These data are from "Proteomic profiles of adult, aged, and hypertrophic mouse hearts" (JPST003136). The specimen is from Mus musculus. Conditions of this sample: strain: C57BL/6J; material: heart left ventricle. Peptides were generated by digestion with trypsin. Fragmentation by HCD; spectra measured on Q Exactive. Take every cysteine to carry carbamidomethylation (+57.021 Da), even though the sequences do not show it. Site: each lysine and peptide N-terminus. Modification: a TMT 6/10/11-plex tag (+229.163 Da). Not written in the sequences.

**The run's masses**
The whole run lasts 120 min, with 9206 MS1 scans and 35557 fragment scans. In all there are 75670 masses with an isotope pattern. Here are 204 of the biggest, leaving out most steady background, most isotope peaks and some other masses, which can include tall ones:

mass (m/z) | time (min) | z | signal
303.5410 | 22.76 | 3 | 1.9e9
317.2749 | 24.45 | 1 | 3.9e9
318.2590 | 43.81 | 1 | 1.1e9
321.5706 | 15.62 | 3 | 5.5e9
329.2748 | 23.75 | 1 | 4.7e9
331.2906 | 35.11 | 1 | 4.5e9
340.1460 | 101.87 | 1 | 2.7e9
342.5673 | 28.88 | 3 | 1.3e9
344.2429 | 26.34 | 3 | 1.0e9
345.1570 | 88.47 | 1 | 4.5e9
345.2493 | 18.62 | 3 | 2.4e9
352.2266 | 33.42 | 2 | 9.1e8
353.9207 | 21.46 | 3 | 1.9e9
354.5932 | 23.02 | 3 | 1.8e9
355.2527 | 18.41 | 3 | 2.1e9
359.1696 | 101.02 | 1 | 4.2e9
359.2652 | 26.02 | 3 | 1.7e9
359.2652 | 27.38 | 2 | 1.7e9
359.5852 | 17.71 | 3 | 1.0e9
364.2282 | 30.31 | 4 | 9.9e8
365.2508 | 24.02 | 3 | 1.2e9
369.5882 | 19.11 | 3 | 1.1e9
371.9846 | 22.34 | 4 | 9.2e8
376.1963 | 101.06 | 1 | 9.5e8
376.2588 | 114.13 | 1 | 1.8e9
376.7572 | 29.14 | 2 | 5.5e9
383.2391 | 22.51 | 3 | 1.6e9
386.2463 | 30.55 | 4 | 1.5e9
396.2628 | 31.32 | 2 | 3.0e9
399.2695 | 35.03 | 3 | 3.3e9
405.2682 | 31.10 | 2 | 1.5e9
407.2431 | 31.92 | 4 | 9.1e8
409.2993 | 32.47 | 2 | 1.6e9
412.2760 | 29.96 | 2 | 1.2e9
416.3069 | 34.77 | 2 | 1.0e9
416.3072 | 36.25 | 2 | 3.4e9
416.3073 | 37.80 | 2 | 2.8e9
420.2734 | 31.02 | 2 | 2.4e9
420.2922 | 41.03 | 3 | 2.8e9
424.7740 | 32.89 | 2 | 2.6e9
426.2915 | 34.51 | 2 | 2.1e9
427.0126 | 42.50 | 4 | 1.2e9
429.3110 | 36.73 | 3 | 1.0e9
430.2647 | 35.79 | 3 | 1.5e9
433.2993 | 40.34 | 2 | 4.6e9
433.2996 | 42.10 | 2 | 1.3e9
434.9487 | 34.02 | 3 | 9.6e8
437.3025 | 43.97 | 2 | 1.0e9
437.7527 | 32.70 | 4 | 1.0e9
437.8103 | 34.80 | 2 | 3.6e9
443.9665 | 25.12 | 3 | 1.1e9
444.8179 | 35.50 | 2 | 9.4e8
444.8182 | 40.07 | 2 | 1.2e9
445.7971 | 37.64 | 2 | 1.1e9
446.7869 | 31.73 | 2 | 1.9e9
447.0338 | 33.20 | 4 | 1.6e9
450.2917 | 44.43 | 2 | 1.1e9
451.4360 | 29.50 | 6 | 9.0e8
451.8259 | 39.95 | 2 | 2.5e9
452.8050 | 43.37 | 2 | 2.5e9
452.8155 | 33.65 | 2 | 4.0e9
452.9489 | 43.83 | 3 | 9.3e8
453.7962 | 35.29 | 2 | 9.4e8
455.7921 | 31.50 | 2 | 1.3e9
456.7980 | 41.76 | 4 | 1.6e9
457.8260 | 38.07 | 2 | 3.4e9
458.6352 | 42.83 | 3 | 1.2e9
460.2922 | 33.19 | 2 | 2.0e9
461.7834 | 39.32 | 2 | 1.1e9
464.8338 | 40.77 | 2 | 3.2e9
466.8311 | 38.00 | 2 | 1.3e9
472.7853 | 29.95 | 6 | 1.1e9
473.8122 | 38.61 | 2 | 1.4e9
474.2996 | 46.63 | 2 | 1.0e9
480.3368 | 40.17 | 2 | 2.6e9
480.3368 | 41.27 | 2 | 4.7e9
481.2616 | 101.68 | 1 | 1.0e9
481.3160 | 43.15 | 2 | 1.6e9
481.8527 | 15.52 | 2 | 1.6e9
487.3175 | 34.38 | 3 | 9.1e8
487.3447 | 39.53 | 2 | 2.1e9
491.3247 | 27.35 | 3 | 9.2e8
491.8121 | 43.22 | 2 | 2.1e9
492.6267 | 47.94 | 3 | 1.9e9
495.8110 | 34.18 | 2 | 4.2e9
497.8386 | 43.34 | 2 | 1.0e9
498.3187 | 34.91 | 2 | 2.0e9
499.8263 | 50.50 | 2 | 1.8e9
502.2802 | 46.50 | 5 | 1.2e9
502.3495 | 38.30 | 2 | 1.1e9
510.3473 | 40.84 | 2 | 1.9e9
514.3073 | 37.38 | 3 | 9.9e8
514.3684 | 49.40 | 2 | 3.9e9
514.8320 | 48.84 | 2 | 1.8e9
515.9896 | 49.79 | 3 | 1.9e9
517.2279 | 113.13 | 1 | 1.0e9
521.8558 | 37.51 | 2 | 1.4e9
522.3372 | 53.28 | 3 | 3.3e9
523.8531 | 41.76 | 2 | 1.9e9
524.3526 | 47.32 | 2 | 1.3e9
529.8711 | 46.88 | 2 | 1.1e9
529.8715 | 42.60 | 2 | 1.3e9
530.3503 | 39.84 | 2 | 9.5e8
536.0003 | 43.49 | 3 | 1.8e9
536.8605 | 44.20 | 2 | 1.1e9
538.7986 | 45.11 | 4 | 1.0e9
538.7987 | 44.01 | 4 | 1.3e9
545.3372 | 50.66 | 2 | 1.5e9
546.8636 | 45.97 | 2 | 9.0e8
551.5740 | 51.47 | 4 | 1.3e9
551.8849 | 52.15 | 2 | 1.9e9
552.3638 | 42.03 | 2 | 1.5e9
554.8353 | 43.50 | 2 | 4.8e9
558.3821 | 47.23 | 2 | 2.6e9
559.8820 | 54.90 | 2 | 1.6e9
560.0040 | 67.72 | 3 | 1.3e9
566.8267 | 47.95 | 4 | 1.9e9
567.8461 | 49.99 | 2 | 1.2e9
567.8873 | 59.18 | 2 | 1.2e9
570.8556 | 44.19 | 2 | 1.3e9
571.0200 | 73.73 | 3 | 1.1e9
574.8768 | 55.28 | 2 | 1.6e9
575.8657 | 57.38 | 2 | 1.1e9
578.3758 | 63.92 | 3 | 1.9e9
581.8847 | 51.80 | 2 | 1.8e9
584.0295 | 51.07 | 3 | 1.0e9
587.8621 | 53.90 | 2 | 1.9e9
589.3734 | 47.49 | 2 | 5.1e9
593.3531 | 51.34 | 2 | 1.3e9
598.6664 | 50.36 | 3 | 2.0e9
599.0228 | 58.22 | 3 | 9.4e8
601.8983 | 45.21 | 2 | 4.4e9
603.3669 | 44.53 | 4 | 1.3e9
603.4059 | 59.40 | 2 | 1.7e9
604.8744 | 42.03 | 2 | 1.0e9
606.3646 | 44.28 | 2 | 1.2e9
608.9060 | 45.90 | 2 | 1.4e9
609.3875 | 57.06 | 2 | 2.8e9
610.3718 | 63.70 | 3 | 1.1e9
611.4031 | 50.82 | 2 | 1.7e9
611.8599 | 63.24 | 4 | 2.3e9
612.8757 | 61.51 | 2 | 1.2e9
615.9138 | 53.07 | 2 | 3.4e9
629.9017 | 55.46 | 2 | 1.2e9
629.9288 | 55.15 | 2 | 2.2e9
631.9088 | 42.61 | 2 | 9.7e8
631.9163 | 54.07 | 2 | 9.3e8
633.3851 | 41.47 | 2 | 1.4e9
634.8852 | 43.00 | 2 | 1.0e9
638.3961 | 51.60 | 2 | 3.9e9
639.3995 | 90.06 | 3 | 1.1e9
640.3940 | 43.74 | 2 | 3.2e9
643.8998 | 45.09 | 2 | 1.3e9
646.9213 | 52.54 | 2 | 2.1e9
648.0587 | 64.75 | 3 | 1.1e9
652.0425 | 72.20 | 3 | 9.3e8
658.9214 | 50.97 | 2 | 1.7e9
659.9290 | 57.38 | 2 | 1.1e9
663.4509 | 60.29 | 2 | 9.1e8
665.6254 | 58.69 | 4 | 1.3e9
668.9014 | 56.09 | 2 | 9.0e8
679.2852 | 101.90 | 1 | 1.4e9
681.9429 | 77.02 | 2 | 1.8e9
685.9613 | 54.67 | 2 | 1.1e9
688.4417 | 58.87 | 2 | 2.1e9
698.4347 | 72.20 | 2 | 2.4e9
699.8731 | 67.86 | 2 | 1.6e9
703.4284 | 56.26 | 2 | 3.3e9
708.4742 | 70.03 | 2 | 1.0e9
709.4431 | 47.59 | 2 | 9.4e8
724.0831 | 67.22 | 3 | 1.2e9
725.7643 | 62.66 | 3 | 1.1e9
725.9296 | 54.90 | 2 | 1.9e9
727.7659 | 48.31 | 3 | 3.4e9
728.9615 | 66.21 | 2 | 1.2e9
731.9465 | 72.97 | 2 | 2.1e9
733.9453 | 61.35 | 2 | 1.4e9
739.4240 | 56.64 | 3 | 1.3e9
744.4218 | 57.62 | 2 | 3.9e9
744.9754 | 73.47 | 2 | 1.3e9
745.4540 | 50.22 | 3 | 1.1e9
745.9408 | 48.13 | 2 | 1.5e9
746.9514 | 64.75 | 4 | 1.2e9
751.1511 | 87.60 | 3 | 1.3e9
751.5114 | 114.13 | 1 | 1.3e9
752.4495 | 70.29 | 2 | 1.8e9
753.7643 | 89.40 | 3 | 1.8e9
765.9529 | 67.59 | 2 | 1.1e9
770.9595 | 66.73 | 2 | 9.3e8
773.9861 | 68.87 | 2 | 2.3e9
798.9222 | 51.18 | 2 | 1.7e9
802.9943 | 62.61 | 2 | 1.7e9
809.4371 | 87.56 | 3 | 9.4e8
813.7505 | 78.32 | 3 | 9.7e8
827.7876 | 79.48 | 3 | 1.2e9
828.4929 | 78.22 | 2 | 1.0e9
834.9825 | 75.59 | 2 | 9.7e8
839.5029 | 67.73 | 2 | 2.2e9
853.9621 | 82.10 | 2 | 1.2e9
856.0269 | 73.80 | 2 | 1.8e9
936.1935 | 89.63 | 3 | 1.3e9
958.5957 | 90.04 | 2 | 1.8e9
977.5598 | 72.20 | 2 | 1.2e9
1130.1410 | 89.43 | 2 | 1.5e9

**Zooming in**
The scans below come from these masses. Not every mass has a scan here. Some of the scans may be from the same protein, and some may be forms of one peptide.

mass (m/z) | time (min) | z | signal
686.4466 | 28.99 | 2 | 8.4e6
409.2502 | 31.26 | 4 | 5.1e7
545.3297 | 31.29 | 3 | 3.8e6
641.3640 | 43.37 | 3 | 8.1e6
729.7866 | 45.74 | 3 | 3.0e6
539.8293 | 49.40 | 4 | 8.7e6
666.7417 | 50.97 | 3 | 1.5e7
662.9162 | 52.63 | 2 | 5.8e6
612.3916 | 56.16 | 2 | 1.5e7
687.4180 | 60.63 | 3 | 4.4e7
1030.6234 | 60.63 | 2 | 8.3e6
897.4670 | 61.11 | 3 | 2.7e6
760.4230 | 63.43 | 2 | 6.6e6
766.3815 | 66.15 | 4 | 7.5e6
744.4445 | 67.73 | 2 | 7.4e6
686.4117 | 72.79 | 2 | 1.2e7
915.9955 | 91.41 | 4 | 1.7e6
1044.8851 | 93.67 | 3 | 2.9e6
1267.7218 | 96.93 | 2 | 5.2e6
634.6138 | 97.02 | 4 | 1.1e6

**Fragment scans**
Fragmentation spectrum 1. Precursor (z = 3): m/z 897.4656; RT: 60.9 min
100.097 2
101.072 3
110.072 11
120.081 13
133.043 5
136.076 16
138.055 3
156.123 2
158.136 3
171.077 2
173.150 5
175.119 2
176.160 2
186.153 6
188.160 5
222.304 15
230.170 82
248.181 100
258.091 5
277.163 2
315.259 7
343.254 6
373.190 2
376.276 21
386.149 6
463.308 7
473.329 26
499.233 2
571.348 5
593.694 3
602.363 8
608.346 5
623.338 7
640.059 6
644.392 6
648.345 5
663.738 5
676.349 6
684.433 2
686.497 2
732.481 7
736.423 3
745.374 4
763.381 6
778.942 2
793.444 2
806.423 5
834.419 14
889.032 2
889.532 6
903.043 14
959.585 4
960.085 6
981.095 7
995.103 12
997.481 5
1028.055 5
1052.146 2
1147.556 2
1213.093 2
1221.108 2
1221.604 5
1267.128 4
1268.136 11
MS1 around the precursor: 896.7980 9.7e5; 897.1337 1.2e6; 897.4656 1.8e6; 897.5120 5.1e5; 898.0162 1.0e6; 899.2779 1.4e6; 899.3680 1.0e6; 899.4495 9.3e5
Peaks accounted for: none
Likeliest peptide: not identified

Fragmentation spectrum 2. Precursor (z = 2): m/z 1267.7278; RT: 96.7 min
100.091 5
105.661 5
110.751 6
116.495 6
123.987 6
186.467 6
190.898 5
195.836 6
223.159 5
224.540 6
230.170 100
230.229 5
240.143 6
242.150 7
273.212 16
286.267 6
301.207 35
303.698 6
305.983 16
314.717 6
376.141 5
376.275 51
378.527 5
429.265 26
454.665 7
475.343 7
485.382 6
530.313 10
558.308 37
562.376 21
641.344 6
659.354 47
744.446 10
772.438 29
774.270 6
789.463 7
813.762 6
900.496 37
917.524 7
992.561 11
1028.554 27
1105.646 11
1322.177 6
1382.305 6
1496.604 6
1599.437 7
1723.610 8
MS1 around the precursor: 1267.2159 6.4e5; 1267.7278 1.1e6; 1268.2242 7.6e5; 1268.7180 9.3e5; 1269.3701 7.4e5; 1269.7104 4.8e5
Peaks accounted for:
376.275 y1
475.343 y2
562.376 y3
992.561 y7
1105.646 y8
301.207 b1
429.265 b2
558.308 b3
659.354 b4
772.438 b5
900.496 b6
1028.554 b7
917.524 y6-H2O
641.344 b4-H2O
273.212 a1
530.313 a3
744.446 a5
242.150 int(LQ)
230.170 whole tag
Likeliest peptide: AQETLQQLTSVLGLMESVK isolated at M+1 (near certain)
Source protein: Perilipin-3 (Plin3, Q9DBG5)

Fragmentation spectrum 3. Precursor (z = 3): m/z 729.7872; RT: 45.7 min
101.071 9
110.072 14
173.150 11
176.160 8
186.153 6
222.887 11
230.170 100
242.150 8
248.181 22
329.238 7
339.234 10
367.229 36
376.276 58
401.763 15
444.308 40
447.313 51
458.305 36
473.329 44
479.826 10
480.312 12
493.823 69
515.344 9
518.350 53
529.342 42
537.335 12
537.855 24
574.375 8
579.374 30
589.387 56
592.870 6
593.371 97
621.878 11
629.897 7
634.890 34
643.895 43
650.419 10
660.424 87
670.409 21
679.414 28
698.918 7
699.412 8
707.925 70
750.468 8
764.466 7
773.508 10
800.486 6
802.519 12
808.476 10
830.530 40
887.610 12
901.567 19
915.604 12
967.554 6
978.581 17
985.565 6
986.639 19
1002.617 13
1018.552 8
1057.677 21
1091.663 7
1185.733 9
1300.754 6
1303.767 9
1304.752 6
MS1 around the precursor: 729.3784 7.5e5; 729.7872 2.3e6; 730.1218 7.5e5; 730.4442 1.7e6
Peaks accounted for:
376.276 y1
447.313 y2
518.350 y3
589.387 y4
660.424 y5
773.508 y6
830.530 y7
901.567 y8
1002.617 y9
802.519 b4
401.763 b4++
915.604 b5
458.305 b5++
986.639 b6
493.823 b6++
1057.677 b7
529.342 b7++
1185.733 b8
593.371 b8++
643.895 b9++
679.414 b10++
707.925 b11++
764.466 b12++
634.890 b9-H2O++
670.409 b10-H2O++
698.918 b11-H2O++
699.412 b11-NH3++
887.610 a5
242.150 int(GIA)
101.071 imm(Q)
230.170 whole tag
Likeliest peptide: KGTGIAAQTAGIAAAAK (near certain)
Source protein: Small ribosomal subunit protein uS11m (Mrps11, Q9DCA2)

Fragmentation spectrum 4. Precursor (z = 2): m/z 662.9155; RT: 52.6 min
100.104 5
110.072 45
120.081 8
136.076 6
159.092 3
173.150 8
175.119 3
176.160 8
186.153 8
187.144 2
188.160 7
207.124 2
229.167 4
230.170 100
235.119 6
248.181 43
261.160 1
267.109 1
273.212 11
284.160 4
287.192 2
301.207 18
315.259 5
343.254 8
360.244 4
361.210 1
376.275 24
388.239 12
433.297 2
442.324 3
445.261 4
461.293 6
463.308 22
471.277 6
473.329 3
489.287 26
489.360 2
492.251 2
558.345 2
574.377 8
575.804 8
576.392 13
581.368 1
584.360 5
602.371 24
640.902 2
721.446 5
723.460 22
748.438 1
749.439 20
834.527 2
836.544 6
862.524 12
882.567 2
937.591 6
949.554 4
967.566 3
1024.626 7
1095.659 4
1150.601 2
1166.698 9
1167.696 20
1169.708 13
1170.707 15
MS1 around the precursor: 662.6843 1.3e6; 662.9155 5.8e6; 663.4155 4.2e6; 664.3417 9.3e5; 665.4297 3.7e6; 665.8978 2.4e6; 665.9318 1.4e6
Peaks accounted for:
376.275 y1
463.308 y2
576.392 y3
723.460 y4
836.544 y5
937.591 y6
1024.626 y7
301.207 b1
388.239 b2
489.287 b3
602.371 b4
749.439 b5
862.524 b6
949.554 b7
471.277 b3-H2O
584.360 b4-H2O
273.212 a1
360.244 a2
461.293 a3
574.377 a4
721.446 a5
834.527 a6
261.160 int(IF)
120.081 imm(F)
230.170 whole tag
Likeliest peptide: ASTIFLSK (near certain)
Source protein: Cyclin-Y (Ccny, Q8BGU5) (or a close relative)

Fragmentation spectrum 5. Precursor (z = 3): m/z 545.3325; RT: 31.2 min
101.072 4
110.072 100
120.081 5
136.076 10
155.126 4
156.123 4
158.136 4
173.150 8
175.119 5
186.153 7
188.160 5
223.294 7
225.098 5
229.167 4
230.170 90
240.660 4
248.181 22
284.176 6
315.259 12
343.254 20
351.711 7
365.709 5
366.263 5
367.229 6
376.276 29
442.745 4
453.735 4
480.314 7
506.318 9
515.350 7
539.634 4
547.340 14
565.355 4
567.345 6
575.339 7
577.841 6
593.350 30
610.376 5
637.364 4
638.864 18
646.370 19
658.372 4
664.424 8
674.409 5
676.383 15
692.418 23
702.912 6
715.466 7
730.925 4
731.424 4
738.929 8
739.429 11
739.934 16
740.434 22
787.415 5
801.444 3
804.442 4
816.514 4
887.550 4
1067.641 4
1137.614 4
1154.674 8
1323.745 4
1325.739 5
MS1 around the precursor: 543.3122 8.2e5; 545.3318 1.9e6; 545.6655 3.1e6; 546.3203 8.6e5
Peaks accounted for:
376.276 y1
1067.641 y7
1154.674 y8
577.841 y8++
646.370 y9++
343.254 b1
480.314 b2
240.660 b2++
567.345 b3
284.176 b3++
365.709 b4++
801.444 b5
515.350 y2-NH3
715.466 y4-NH3
816.514 y5-NH3
887.550 y6-NH3
637.364 y9-H2O++
442.745 b6-H2O++
315.259 a1
110.072 imm(H)
136.076 imm(Y)
230.170 whole tag
Likeliest peptide: LHSYATSIRK (near certain)
Source protein: Isocitrate dehydrogenase [NAD] subunit gamma 1, mitochondrial (Idh3g, P70404)

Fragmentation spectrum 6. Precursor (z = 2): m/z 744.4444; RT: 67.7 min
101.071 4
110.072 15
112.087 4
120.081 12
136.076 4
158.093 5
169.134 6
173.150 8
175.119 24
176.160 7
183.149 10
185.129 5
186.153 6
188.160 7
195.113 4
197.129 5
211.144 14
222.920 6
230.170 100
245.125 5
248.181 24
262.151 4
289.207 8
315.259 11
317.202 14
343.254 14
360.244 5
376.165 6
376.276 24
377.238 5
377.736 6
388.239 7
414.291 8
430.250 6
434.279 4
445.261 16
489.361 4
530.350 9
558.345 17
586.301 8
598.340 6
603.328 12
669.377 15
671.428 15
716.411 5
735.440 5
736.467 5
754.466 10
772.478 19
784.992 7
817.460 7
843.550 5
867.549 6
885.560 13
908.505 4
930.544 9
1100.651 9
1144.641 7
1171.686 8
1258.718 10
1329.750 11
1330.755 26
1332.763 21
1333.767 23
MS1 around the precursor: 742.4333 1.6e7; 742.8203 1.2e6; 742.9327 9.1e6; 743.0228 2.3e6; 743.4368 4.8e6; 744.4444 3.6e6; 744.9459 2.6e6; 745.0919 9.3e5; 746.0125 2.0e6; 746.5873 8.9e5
Peaks accounted for:
175.119 y1
262.151 y2
603.328 y5
716.411 y6
817.460 y7
930.544 y8
1100.651 y10
1171.686 y11
317.202 b1
388.239 b2
445.261 b3
558.345 b4
671.428 b5
772.478 b6
885.560 b7
158.093 y1-NH3
245.125 y2-NH3
376.165 y3-NH3
586.301 y5-NH3
754.466 b6-H2O
867.549 b7-H2O
289.207 a1
360.244 a2
530.350 a4
735.440 p-H2O++
112.087 imm(R-NH3)
230.170 whole tag
Likeliest peptide: SAGILTLPIMSR (near certain)
Source protein: Glycerophosphocholine phosphodiesterase GPCPD1 (Gpcpd1, Q8C0L9)

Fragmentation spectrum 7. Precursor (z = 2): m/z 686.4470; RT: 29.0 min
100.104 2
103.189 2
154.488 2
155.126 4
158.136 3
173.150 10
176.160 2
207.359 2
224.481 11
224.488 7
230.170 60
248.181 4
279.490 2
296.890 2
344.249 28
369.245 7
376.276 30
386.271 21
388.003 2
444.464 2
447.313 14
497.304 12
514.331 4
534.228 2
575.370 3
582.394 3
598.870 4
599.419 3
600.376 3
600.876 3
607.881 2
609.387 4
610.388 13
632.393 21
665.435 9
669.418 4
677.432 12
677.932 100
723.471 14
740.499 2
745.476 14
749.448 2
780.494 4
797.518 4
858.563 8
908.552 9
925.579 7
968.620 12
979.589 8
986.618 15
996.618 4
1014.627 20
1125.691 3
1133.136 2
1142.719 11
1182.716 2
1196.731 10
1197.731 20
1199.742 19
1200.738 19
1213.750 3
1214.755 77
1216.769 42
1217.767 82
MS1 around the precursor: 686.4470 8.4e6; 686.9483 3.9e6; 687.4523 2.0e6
Peaks accounted for:
376.276 y1
447.313 y2
575.370 y3
632.393 y4
745.476 y5
858.563 y6
986.618 y7
386.271 b1
514.331 b2
740.499 b4
797.518 b5
925.579 b6
996.618 b7
497.304 b2-NH3
610.388 b3-NH3
723.471 b4-NH3
780.494 b5-NH3
908.552 b6-NH3
979.589 b7-NH3
599.419 a3
968.620 a7
677.932 p-NH3++
230.170 whole tag
Likeliest peptide: RQILGQAK (near certain)
Source protein: Cytochrome c oxidase subunit NDUFA4 (Ndufa4, Q62425)

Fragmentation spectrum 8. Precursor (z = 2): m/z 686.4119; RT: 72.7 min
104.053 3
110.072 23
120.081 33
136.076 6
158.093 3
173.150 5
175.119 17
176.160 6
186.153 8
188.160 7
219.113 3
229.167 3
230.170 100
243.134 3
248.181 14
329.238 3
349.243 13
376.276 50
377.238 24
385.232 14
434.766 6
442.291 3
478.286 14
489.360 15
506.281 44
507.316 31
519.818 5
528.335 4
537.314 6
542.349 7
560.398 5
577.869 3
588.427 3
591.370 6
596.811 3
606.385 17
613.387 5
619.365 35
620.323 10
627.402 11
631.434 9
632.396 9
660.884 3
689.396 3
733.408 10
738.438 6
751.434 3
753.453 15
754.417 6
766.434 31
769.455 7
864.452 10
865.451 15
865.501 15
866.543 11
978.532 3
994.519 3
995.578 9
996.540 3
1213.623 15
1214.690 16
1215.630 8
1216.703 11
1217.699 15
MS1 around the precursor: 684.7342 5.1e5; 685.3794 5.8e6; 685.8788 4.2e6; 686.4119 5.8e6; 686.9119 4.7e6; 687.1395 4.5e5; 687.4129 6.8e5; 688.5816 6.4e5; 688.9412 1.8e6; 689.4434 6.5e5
Peaks accounted for:
376.276 y1
507.316 y2
606.385 y3
753.453 y4
866.543 y5
995.578 y6
377.238 b1
506.281 b2
619.365 b3
766.434 b4
865.501 b5
996.540 b6
978.532 b6-H2O
349.243 a1
478.286 a2
591.370 a3
738.438 a4
243.134 int(EL)
104.053 imm(M)
120.081 imm(F)
230.170 whole tag
Likeliest peptide: FELFVMK (near certain)
Source protein: Lysine--tRNA ligase (Kars1, Q99MN1)

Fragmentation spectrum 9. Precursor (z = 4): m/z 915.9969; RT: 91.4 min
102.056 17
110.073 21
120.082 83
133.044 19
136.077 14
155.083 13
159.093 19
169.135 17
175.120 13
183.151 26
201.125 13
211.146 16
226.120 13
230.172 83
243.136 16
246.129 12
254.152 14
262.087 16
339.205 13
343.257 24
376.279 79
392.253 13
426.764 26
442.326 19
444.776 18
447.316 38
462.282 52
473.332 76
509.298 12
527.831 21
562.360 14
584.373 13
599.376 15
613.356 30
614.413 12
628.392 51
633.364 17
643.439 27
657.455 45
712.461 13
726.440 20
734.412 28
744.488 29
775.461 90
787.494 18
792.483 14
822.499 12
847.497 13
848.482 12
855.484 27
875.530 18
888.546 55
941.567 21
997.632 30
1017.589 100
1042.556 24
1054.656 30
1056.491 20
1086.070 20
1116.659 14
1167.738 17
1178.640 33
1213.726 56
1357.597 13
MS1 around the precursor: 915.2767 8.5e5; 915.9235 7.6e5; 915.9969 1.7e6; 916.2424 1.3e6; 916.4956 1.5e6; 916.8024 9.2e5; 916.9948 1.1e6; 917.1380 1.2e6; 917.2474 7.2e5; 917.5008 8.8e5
Peaks accounted for:
376.279 y1
447.316 y2
657.455 y4
744.488 y5
875.530 y6
1213.726 y9
1042.556 y16++
1086.070 y17++
343.257 b1
442.326 b2
628.392 b4
775.461 b5
888.546 b6
1017.589 b7
1116.659 b8
183.151 int(PL-CO)
201.125 int(VT)
211.146 int(PL)
226.120 int(PQ)
243.136 int(LE)
262.087 int(TC)
339.205 int(PQI)
102.056 imm(E)
110.073 imm(H)
120.082 imm(F)
133.044 imm(C(cam))
230.172 whole tag
Likeliest peptide: LVGEFLEVTCISPTFICDHPQIMSPLAK (very likely)
Source protein: Lysine--tRNA ligase (Kars1, Q99MN1)

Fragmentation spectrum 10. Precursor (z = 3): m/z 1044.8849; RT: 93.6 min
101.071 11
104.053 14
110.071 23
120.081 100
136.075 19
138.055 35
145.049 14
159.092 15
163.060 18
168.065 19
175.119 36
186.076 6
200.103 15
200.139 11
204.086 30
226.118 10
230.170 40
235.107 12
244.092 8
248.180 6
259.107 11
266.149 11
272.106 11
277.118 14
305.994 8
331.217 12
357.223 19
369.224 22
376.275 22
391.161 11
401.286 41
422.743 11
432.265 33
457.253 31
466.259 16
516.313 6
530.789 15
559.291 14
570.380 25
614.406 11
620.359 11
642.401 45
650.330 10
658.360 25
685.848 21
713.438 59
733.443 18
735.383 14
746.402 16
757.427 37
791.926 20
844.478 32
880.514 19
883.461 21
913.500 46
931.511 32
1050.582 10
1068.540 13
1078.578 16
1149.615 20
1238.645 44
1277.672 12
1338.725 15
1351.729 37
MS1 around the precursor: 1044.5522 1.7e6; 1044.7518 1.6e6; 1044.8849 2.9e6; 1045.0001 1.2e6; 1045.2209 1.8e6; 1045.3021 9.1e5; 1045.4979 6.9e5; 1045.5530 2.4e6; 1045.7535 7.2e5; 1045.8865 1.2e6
Peaks accounted for:
175.119 y1
401.286 y3
516.313 y4
746.402 y6
883.461 y7
1068.540 y9
1238.645 y11
1351.729 y12
331.217 b1
432.265 b2
642.401 b4
713.438 b5
844.478 b6
931.511 b7
1078.578 b8
1149.615 b9
1277.672 b10
913.500 b7-H2O
614.406 a4
1050.582 a8
200.103 int(AQ)
235.107 int(SF)
244.092 int(EN)
259.107 int(FE-H2O)
277.118 int(FE)
391.161 int(FEN)
101.071 imm(Q)
104.053 imm(M)
110.071 imm(H)
120.081 imm(F)
230.170 whole tag
Likeliest peptide: TTPIAMSFAQFENILGINAHTEDLLR isolated at M+1 (very likely)
Source protein: Glycerophosphocholine phosphodiesterase GPCPD1 (Gpcpd1, Q8C0L9)

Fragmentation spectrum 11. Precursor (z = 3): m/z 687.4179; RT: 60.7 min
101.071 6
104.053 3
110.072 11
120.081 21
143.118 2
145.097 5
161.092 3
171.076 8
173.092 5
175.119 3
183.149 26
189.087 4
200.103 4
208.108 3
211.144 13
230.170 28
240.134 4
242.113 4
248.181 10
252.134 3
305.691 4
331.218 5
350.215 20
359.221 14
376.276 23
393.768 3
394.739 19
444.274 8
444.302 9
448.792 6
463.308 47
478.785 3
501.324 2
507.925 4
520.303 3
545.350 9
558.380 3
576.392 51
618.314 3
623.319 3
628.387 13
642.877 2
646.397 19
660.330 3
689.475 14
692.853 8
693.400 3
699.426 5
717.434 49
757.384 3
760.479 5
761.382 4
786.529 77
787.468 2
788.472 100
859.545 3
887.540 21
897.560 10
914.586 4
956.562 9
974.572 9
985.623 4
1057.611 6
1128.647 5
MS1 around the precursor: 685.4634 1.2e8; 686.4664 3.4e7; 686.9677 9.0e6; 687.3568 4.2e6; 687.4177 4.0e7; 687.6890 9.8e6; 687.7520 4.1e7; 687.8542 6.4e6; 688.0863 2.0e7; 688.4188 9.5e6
Peaks accounted for:
376.276 y1
463.308 y2
576.392 y3
689.475 y4
786.529 y5
393.768 y5++
914.586 y6
985.623 y7
331.218 b1
444.302 b2
545.350 b3
646.397 b4
717.434 b5
788.472 b6
887.540 b7
974.572 b8
558.380 y3-H2O
897.560 y6-NH3
448.792 y6-H2O++
628.387 b4-H2O
699.426 b5-H2O
956.562 b8-H2O
1057.611 b9-H2O
1128.647 b10-H2O
760.479 a6
859.545 a7
145.097 int(TA-CO)
161.092 int(ST-CO)
171.076 int(ST-H2O)
173.092 int(TA)
183.149 int(PI-CO)
189.087 int(ST)
200.103 int(AQ)
211.144 int(PI)
101.071 imm(Q)
230.170 whole tag
Likeliest peptide: TLTTAAVSTAQPILSK (near certain)
Source protein: Perilipin-3 (Plin3, Q9DBG5)

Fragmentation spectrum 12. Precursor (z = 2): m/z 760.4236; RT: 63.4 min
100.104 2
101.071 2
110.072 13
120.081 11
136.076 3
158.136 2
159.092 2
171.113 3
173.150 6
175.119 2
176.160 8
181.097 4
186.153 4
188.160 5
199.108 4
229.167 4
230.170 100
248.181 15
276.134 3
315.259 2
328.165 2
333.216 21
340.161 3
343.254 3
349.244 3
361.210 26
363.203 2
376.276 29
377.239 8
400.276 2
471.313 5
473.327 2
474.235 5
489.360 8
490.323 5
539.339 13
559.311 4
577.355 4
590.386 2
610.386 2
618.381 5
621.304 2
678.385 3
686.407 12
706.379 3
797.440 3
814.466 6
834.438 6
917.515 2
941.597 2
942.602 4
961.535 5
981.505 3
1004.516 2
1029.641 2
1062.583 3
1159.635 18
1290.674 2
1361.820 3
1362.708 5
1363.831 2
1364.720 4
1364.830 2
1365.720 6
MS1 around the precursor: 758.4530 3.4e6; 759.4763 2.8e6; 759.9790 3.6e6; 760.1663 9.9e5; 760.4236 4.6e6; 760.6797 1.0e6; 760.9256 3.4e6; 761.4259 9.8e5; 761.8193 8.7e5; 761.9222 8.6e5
Peaks accounted for:
376.276 y1
539.339 y2
686.407 y3
814.466 y4
961.535 y5
1062.583 y6
1159.635 y7
361.210 b1
559.311 b3
706.379 b4
834.438 b5
981.505 b6
797.440 y4-NH3
333.216 a1
678.385 a4
474.235 int(PTFQ)
621.304 int(PTFQF)
101.071 imm(Q)
120.081 imm(F)
136.076 imm(Y)
230.170 whole tag
Likeliest peptide: MPTFQFYK (near certain)
Source protein: Thioredoxin (Txn, P10639)

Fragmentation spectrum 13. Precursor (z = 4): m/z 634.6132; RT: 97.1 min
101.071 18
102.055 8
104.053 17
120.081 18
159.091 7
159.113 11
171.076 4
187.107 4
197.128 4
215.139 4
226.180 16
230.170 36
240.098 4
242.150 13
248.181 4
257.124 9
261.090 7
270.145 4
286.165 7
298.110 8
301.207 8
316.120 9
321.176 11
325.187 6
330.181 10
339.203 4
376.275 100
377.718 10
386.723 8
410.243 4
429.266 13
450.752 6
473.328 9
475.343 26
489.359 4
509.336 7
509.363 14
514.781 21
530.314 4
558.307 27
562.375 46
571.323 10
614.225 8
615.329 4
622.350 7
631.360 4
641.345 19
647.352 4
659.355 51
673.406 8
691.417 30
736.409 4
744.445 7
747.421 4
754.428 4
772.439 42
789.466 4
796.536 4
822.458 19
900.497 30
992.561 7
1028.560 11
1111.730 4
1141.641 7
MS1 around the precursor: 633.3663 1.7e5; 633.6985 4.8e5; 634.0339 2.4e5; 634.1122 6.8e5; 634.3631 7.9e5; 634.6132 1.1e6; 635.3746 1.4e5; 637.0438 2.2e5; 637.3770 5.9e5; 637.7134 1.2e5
Peaks accounted for:
376.275 y1
475.343 y2
562.375 y3
691.417 y4
822.458 y5
992.561 y7
301.207 b1
429.266 b2
558.307 b3
659.355 b4
772.439 b5
900.497 b6
1028.560 b7
1141.641 b8
673.406 y4-H2O
744.445 y12-H2O++
641.345 b4-H2O
754.428 b5-H2O
530.314 a3
631.360 a4
159.113 int(SV-CO)
187.107 int(SV)
197.128 int(TL-H2O)
215.139 int(TL)
242.150 int(LQ)
257.124 int(QQ)
261.090 int(ME)
101.071 imm(Q)
102.055 imm(E)
104.053 imm(M)
230.170 whole tag
Likeliest peptide: AQETLQQLTSVLGLMESVK isolated at M+2 (near certain)
Source protein: Perilipin-3 (Plin3, Q9DBG5)

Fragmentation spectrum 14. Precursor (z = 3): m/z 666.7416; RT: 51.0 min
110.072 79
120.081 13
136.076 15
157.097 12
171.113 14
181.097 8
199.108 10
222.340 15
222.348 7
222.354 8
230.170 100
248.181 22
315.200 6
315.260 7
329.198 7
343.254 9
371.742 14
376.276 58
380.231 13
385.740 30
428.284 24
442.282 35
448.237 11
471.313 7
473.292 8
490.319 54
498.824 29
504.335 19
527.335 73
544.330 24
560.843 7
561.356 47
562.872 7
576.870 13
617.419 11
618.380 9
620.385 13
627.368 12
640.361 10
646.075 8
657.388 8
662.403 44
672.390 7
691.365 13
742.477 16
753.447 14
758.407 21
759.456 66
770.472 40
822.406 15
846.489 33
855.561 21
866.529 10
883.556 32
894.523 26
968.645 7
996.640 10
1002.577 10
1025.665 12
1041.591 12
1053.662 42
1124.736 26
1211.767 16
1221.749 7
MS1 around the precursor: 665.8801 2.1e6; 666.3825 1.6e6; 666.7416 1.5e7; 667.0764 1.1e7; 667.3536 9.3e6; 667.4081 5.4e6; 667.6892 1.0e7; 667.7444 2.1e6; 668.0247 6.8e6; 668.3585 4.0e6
Peaks accounted for:
376.276 y1
490.319 y2
561.356 y3
662.403 y4
759.456 y5
380.231 y5++
846.489 y6
1002.577 y8
657.388 b4
329.198 b4++
770.472 b5
385.740 b5++
883.556 b6
442.282 b6++
996.640 b7
498.824 b7++
1053.662 b8
527.335 b8++
576.870 b9++
620.385 b10++
473.292 y2-NH3
544.330 y3-NH3
640.361 b4-NH3
753.447 b5-NH3
866.529 b6-NH3
1221.749 b10-H2O
742.477 a5
855.561 a6
968.645 a7
1025.665 a8
157.097 int(GV)
171.113 int(LG)
181.097 int(PT-H2O)
199.108 int(PT)
230.170 whole tag
Likeliest peptide: REAALILGVSPTANK (near certain)
Source protein: Mitochondrial import inner membrane translocase subunit TIM14 (Dnajc19, Q9CQV7)

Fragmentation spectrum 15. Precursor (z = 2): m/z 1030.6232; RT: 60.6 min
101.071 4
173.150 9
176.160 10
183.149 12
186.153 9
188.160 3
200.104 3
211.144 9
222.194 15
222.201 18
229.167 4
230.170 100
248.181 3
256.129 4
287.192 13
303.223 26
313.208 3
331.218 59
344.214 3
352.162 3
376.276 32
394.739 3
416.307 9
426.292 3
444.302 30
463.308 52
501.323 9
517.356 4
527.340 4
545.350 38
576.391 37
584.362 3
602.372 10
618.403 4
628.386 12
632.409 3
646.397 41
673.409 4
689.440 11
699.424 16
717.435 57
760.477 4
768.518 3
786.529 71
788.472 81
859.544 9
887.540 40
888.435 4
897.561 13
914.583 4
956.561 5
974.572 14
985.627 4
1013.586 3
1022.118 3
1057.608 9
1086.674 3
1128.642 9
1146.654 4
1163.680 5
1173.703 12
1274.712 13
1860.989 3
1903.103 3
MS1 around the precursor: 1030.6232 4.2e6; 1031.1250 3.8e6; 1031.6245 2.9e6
The same neutral mass as scan 11, at another charge and at about the same time. Recurring here: scan 11's b7, b8, y1, y2, y3, y5, y6 and y7.
Peaks accounted for:
376.276 y1
463.308 y2
576.391 y3
786.529 y5
914.583 y6
985.627 y7
1086.674 y8
1173.703 y9
331.218 b1
444.302 b2
545.350 b3
646.397 b4
717.435 b5
788.472 b6
887.540 b7
974.572 b8
1146.654 b10
1274.712 b11
768.518 y5-H2O
897.561 y6-NH3
426.292 b2-H2O
527.340 b3-H2O
628.386 b4-H2O
699.424 b5-H2O
956.561 b8-H2O
1057.608 b9-H2O
1128.642 b10-H2O
303.223 a1
416.307 a2
517.356 a3
618.403 a4
689.440 a5
760.477 a6
859.544 a7
183.149 int(PI-CO)
200.104 int(AQ)
211.144 int(PI)
101.071 imm(Q)
230.170 whole tag
Likeliest peptide: TLTTAAVSTAQPILSK (near certain)
Source protein: Perilipin-3 (Plin3, Q9DBG5)

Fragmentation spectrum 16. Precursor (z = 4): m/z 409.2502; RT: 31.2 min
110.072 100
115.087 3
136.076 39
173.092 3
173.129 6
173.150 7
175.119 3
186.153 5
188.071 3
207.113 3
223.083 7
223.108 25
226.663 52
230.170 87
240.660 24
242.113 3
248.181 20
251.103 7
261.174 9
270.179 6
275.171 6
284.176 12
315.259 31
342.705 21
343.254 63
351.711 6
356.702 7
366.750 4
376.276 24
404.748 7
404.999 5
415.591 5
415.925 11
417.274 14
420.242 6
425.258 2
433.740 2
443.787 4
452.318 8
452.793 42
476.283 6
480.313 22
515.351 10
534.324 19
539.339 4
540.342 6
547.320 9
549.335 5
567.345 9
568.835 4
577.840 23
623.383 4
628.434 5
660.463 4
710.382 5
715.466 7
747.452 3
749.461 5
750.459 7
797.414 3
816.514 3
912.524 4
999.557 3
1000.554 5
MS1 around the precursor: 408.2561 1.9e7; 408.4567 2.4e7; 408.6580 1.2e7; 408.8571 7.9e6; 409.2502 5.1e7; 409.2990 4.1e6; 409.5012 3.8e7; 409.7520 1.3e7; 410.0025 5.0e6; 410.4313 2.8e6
Same neutral mass as scan 5, in a different charge state and at about the same time. Shared peaks include scan 5's b1, b2, b2++, b3, b3++, y1 and y8++.
Peaks accounted for:
376.276 y1
366.750 y4++
417.274 y5++
452.793 y6++
534.324 y7++
577.840 y8++
343.254 b1
480.313 b2
240.660 b2++
567.345 b3
284.176 b3++
420.242 b9+++
515.351 y2-NH3
628.434 y3-NH3
715.466 y4-NH3
816.514 y5-NH3
443.787 y6-H2O++
568.835 y8-H2O++
549.335 b3-H2O
275.171 b3-H2O++
356.702 b4-H2O++
315.259 a1
452.318 a2
404.748 p-H2O++++
173.092 int(AT)
223.108 int(SY-CO)
251.103 int(SY)
110.072 imm(H)
136.076 imm(Y)
230.170 whole tag
404.999 p-H2O++++ isotope
Likeliest peptide: LHSYATSIRK (near certain)
Source protein: Isocitrate dehydrogenase [NAD] subunit gamma 1, mitochondrial (Idh3g, P70404)

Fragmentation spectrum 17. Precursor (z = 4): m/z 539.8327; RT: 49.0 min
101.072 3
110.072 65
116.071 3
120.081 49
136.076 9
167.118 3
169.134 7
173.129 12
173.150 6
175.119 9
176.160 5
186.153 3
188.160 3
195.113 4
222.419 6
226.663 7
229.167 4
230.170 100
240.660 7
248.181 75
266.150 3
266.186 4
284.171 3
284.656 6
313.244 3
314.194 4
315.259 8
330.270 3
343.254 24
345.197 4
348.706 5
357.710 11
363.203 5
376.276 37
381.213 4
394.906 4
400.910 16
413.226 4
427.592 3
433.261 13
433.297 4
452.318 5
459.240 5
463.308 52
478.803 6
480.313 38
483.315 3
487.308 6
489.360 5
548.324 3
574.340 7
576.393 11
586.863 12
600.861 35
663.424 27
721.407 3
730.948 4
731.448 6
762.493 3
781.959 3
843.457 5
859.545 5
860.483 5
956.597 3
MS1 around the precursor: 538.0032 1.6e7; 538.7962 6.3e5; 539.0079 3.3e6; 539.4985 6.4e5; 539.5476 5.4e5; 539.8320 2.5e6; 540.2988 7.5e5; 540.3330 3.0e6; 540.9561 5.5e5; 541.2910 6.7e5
Peaks accounted for:
376.276 y1
463.308 y2
576.393 y3
663.424 y4
762.493 y5
859.545 y6
956.597 y7
478.803 y7++
343.254 b1
480.313 b2
240.660 b2++
314.194 b3++
357.710 b4++
843.457 b5
600.861 b6++
400.910 b6+++
433.261 b7+++
348.706 b4-H2O++
413.226 b5-H2O++
781.959 b10-H2O++
315.259 a1
452.318 a2
167.118 int(PP-CO)
195.113 int(PP)
381.213 int(PPVS)
487.308 int(EK)
574.340 int(SEK)
721.407 int(FSEK)
110.072 imm(H)
120.081 imm(F)
230.170 whole tag
Likeliest peptide: LHFSEKPPVSISK (near certain)
Source protein: Glycerophosphocholine phosphodiesterase GPCPD1 (Gpcpd1, Q8C0L9)

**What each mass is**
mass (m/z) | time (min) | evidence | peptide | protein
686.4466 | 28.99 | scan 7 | RQILGQAK | Ndufa4
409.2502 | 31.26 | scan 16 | LHSYATSIRK | Idh3g
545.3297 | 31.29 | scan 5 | LHSYATSIRK | Idh3g
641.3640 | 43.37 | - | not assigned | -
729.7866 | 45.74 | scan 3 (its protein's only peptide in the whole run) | KGTGIAAQTAGIAAAAK | Mrps11 (rests on one peptide)
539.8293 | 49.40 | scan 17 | LHFSEKPPVSISK | Gpcpd1
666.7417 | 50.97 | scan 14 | REAALILGVSPTANK | Dnajc19
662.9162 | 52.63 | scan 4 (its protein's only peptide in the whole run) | ASTIFLSK | Ccny (or a close relative) (rests on one peptide)
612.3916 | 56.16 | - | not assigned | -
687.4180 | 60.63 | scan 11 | TLTTAAVSTAQPILSK | Plin3
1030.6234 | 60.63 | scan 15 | TLTTAAVSTAQPILSK | Plin3
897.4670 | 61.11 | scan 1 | not assigned | -
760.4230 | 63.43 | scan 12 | MPTFQFYK | Txn
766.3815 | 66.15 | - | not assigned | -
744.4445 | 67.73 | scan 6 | SAGILTLPIMSR | Gpcpd1
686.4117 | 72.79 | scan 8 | FELFVMK | Kars1
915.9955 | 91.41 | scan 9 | LVGEFLEVTCISPTFICDHPQIMSPLAK | Kars1
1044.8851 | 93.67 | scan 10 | TTPIAMSFAQFENILGINAHTEDLLR isolated at M+1 | Gpcpd1
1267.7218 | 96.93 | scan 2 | AQETLQQLTSVLGLMESVK isolated at M+1 | Plin3
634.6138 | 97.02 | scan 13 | AQETLQQLTSVLGLMESVK isolated at M+2 | Plin3

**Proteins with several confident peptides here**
- Scans 2, 11, 13 and 15: 2 peptides of Perilipin-3 (Plin3, Q9DBG5). These scans cover residues 69-84 and 269-287 of its 437 residues.
- Scans 6, 10 and 17: 3 peptides of Glycerophosphocholine phosphodiesterase GPCPD1 (Gpcpd1, Q8C0L9). These scans cover residues 137-149, 271-282 and 545-570 of its 675 residues.
- Scans 8 and 9: 2 peptides of Lysine--tRNA ligase (Kars1, Q99MN1). These scans cover residues 445-472 and 484-490 of its 595 residues.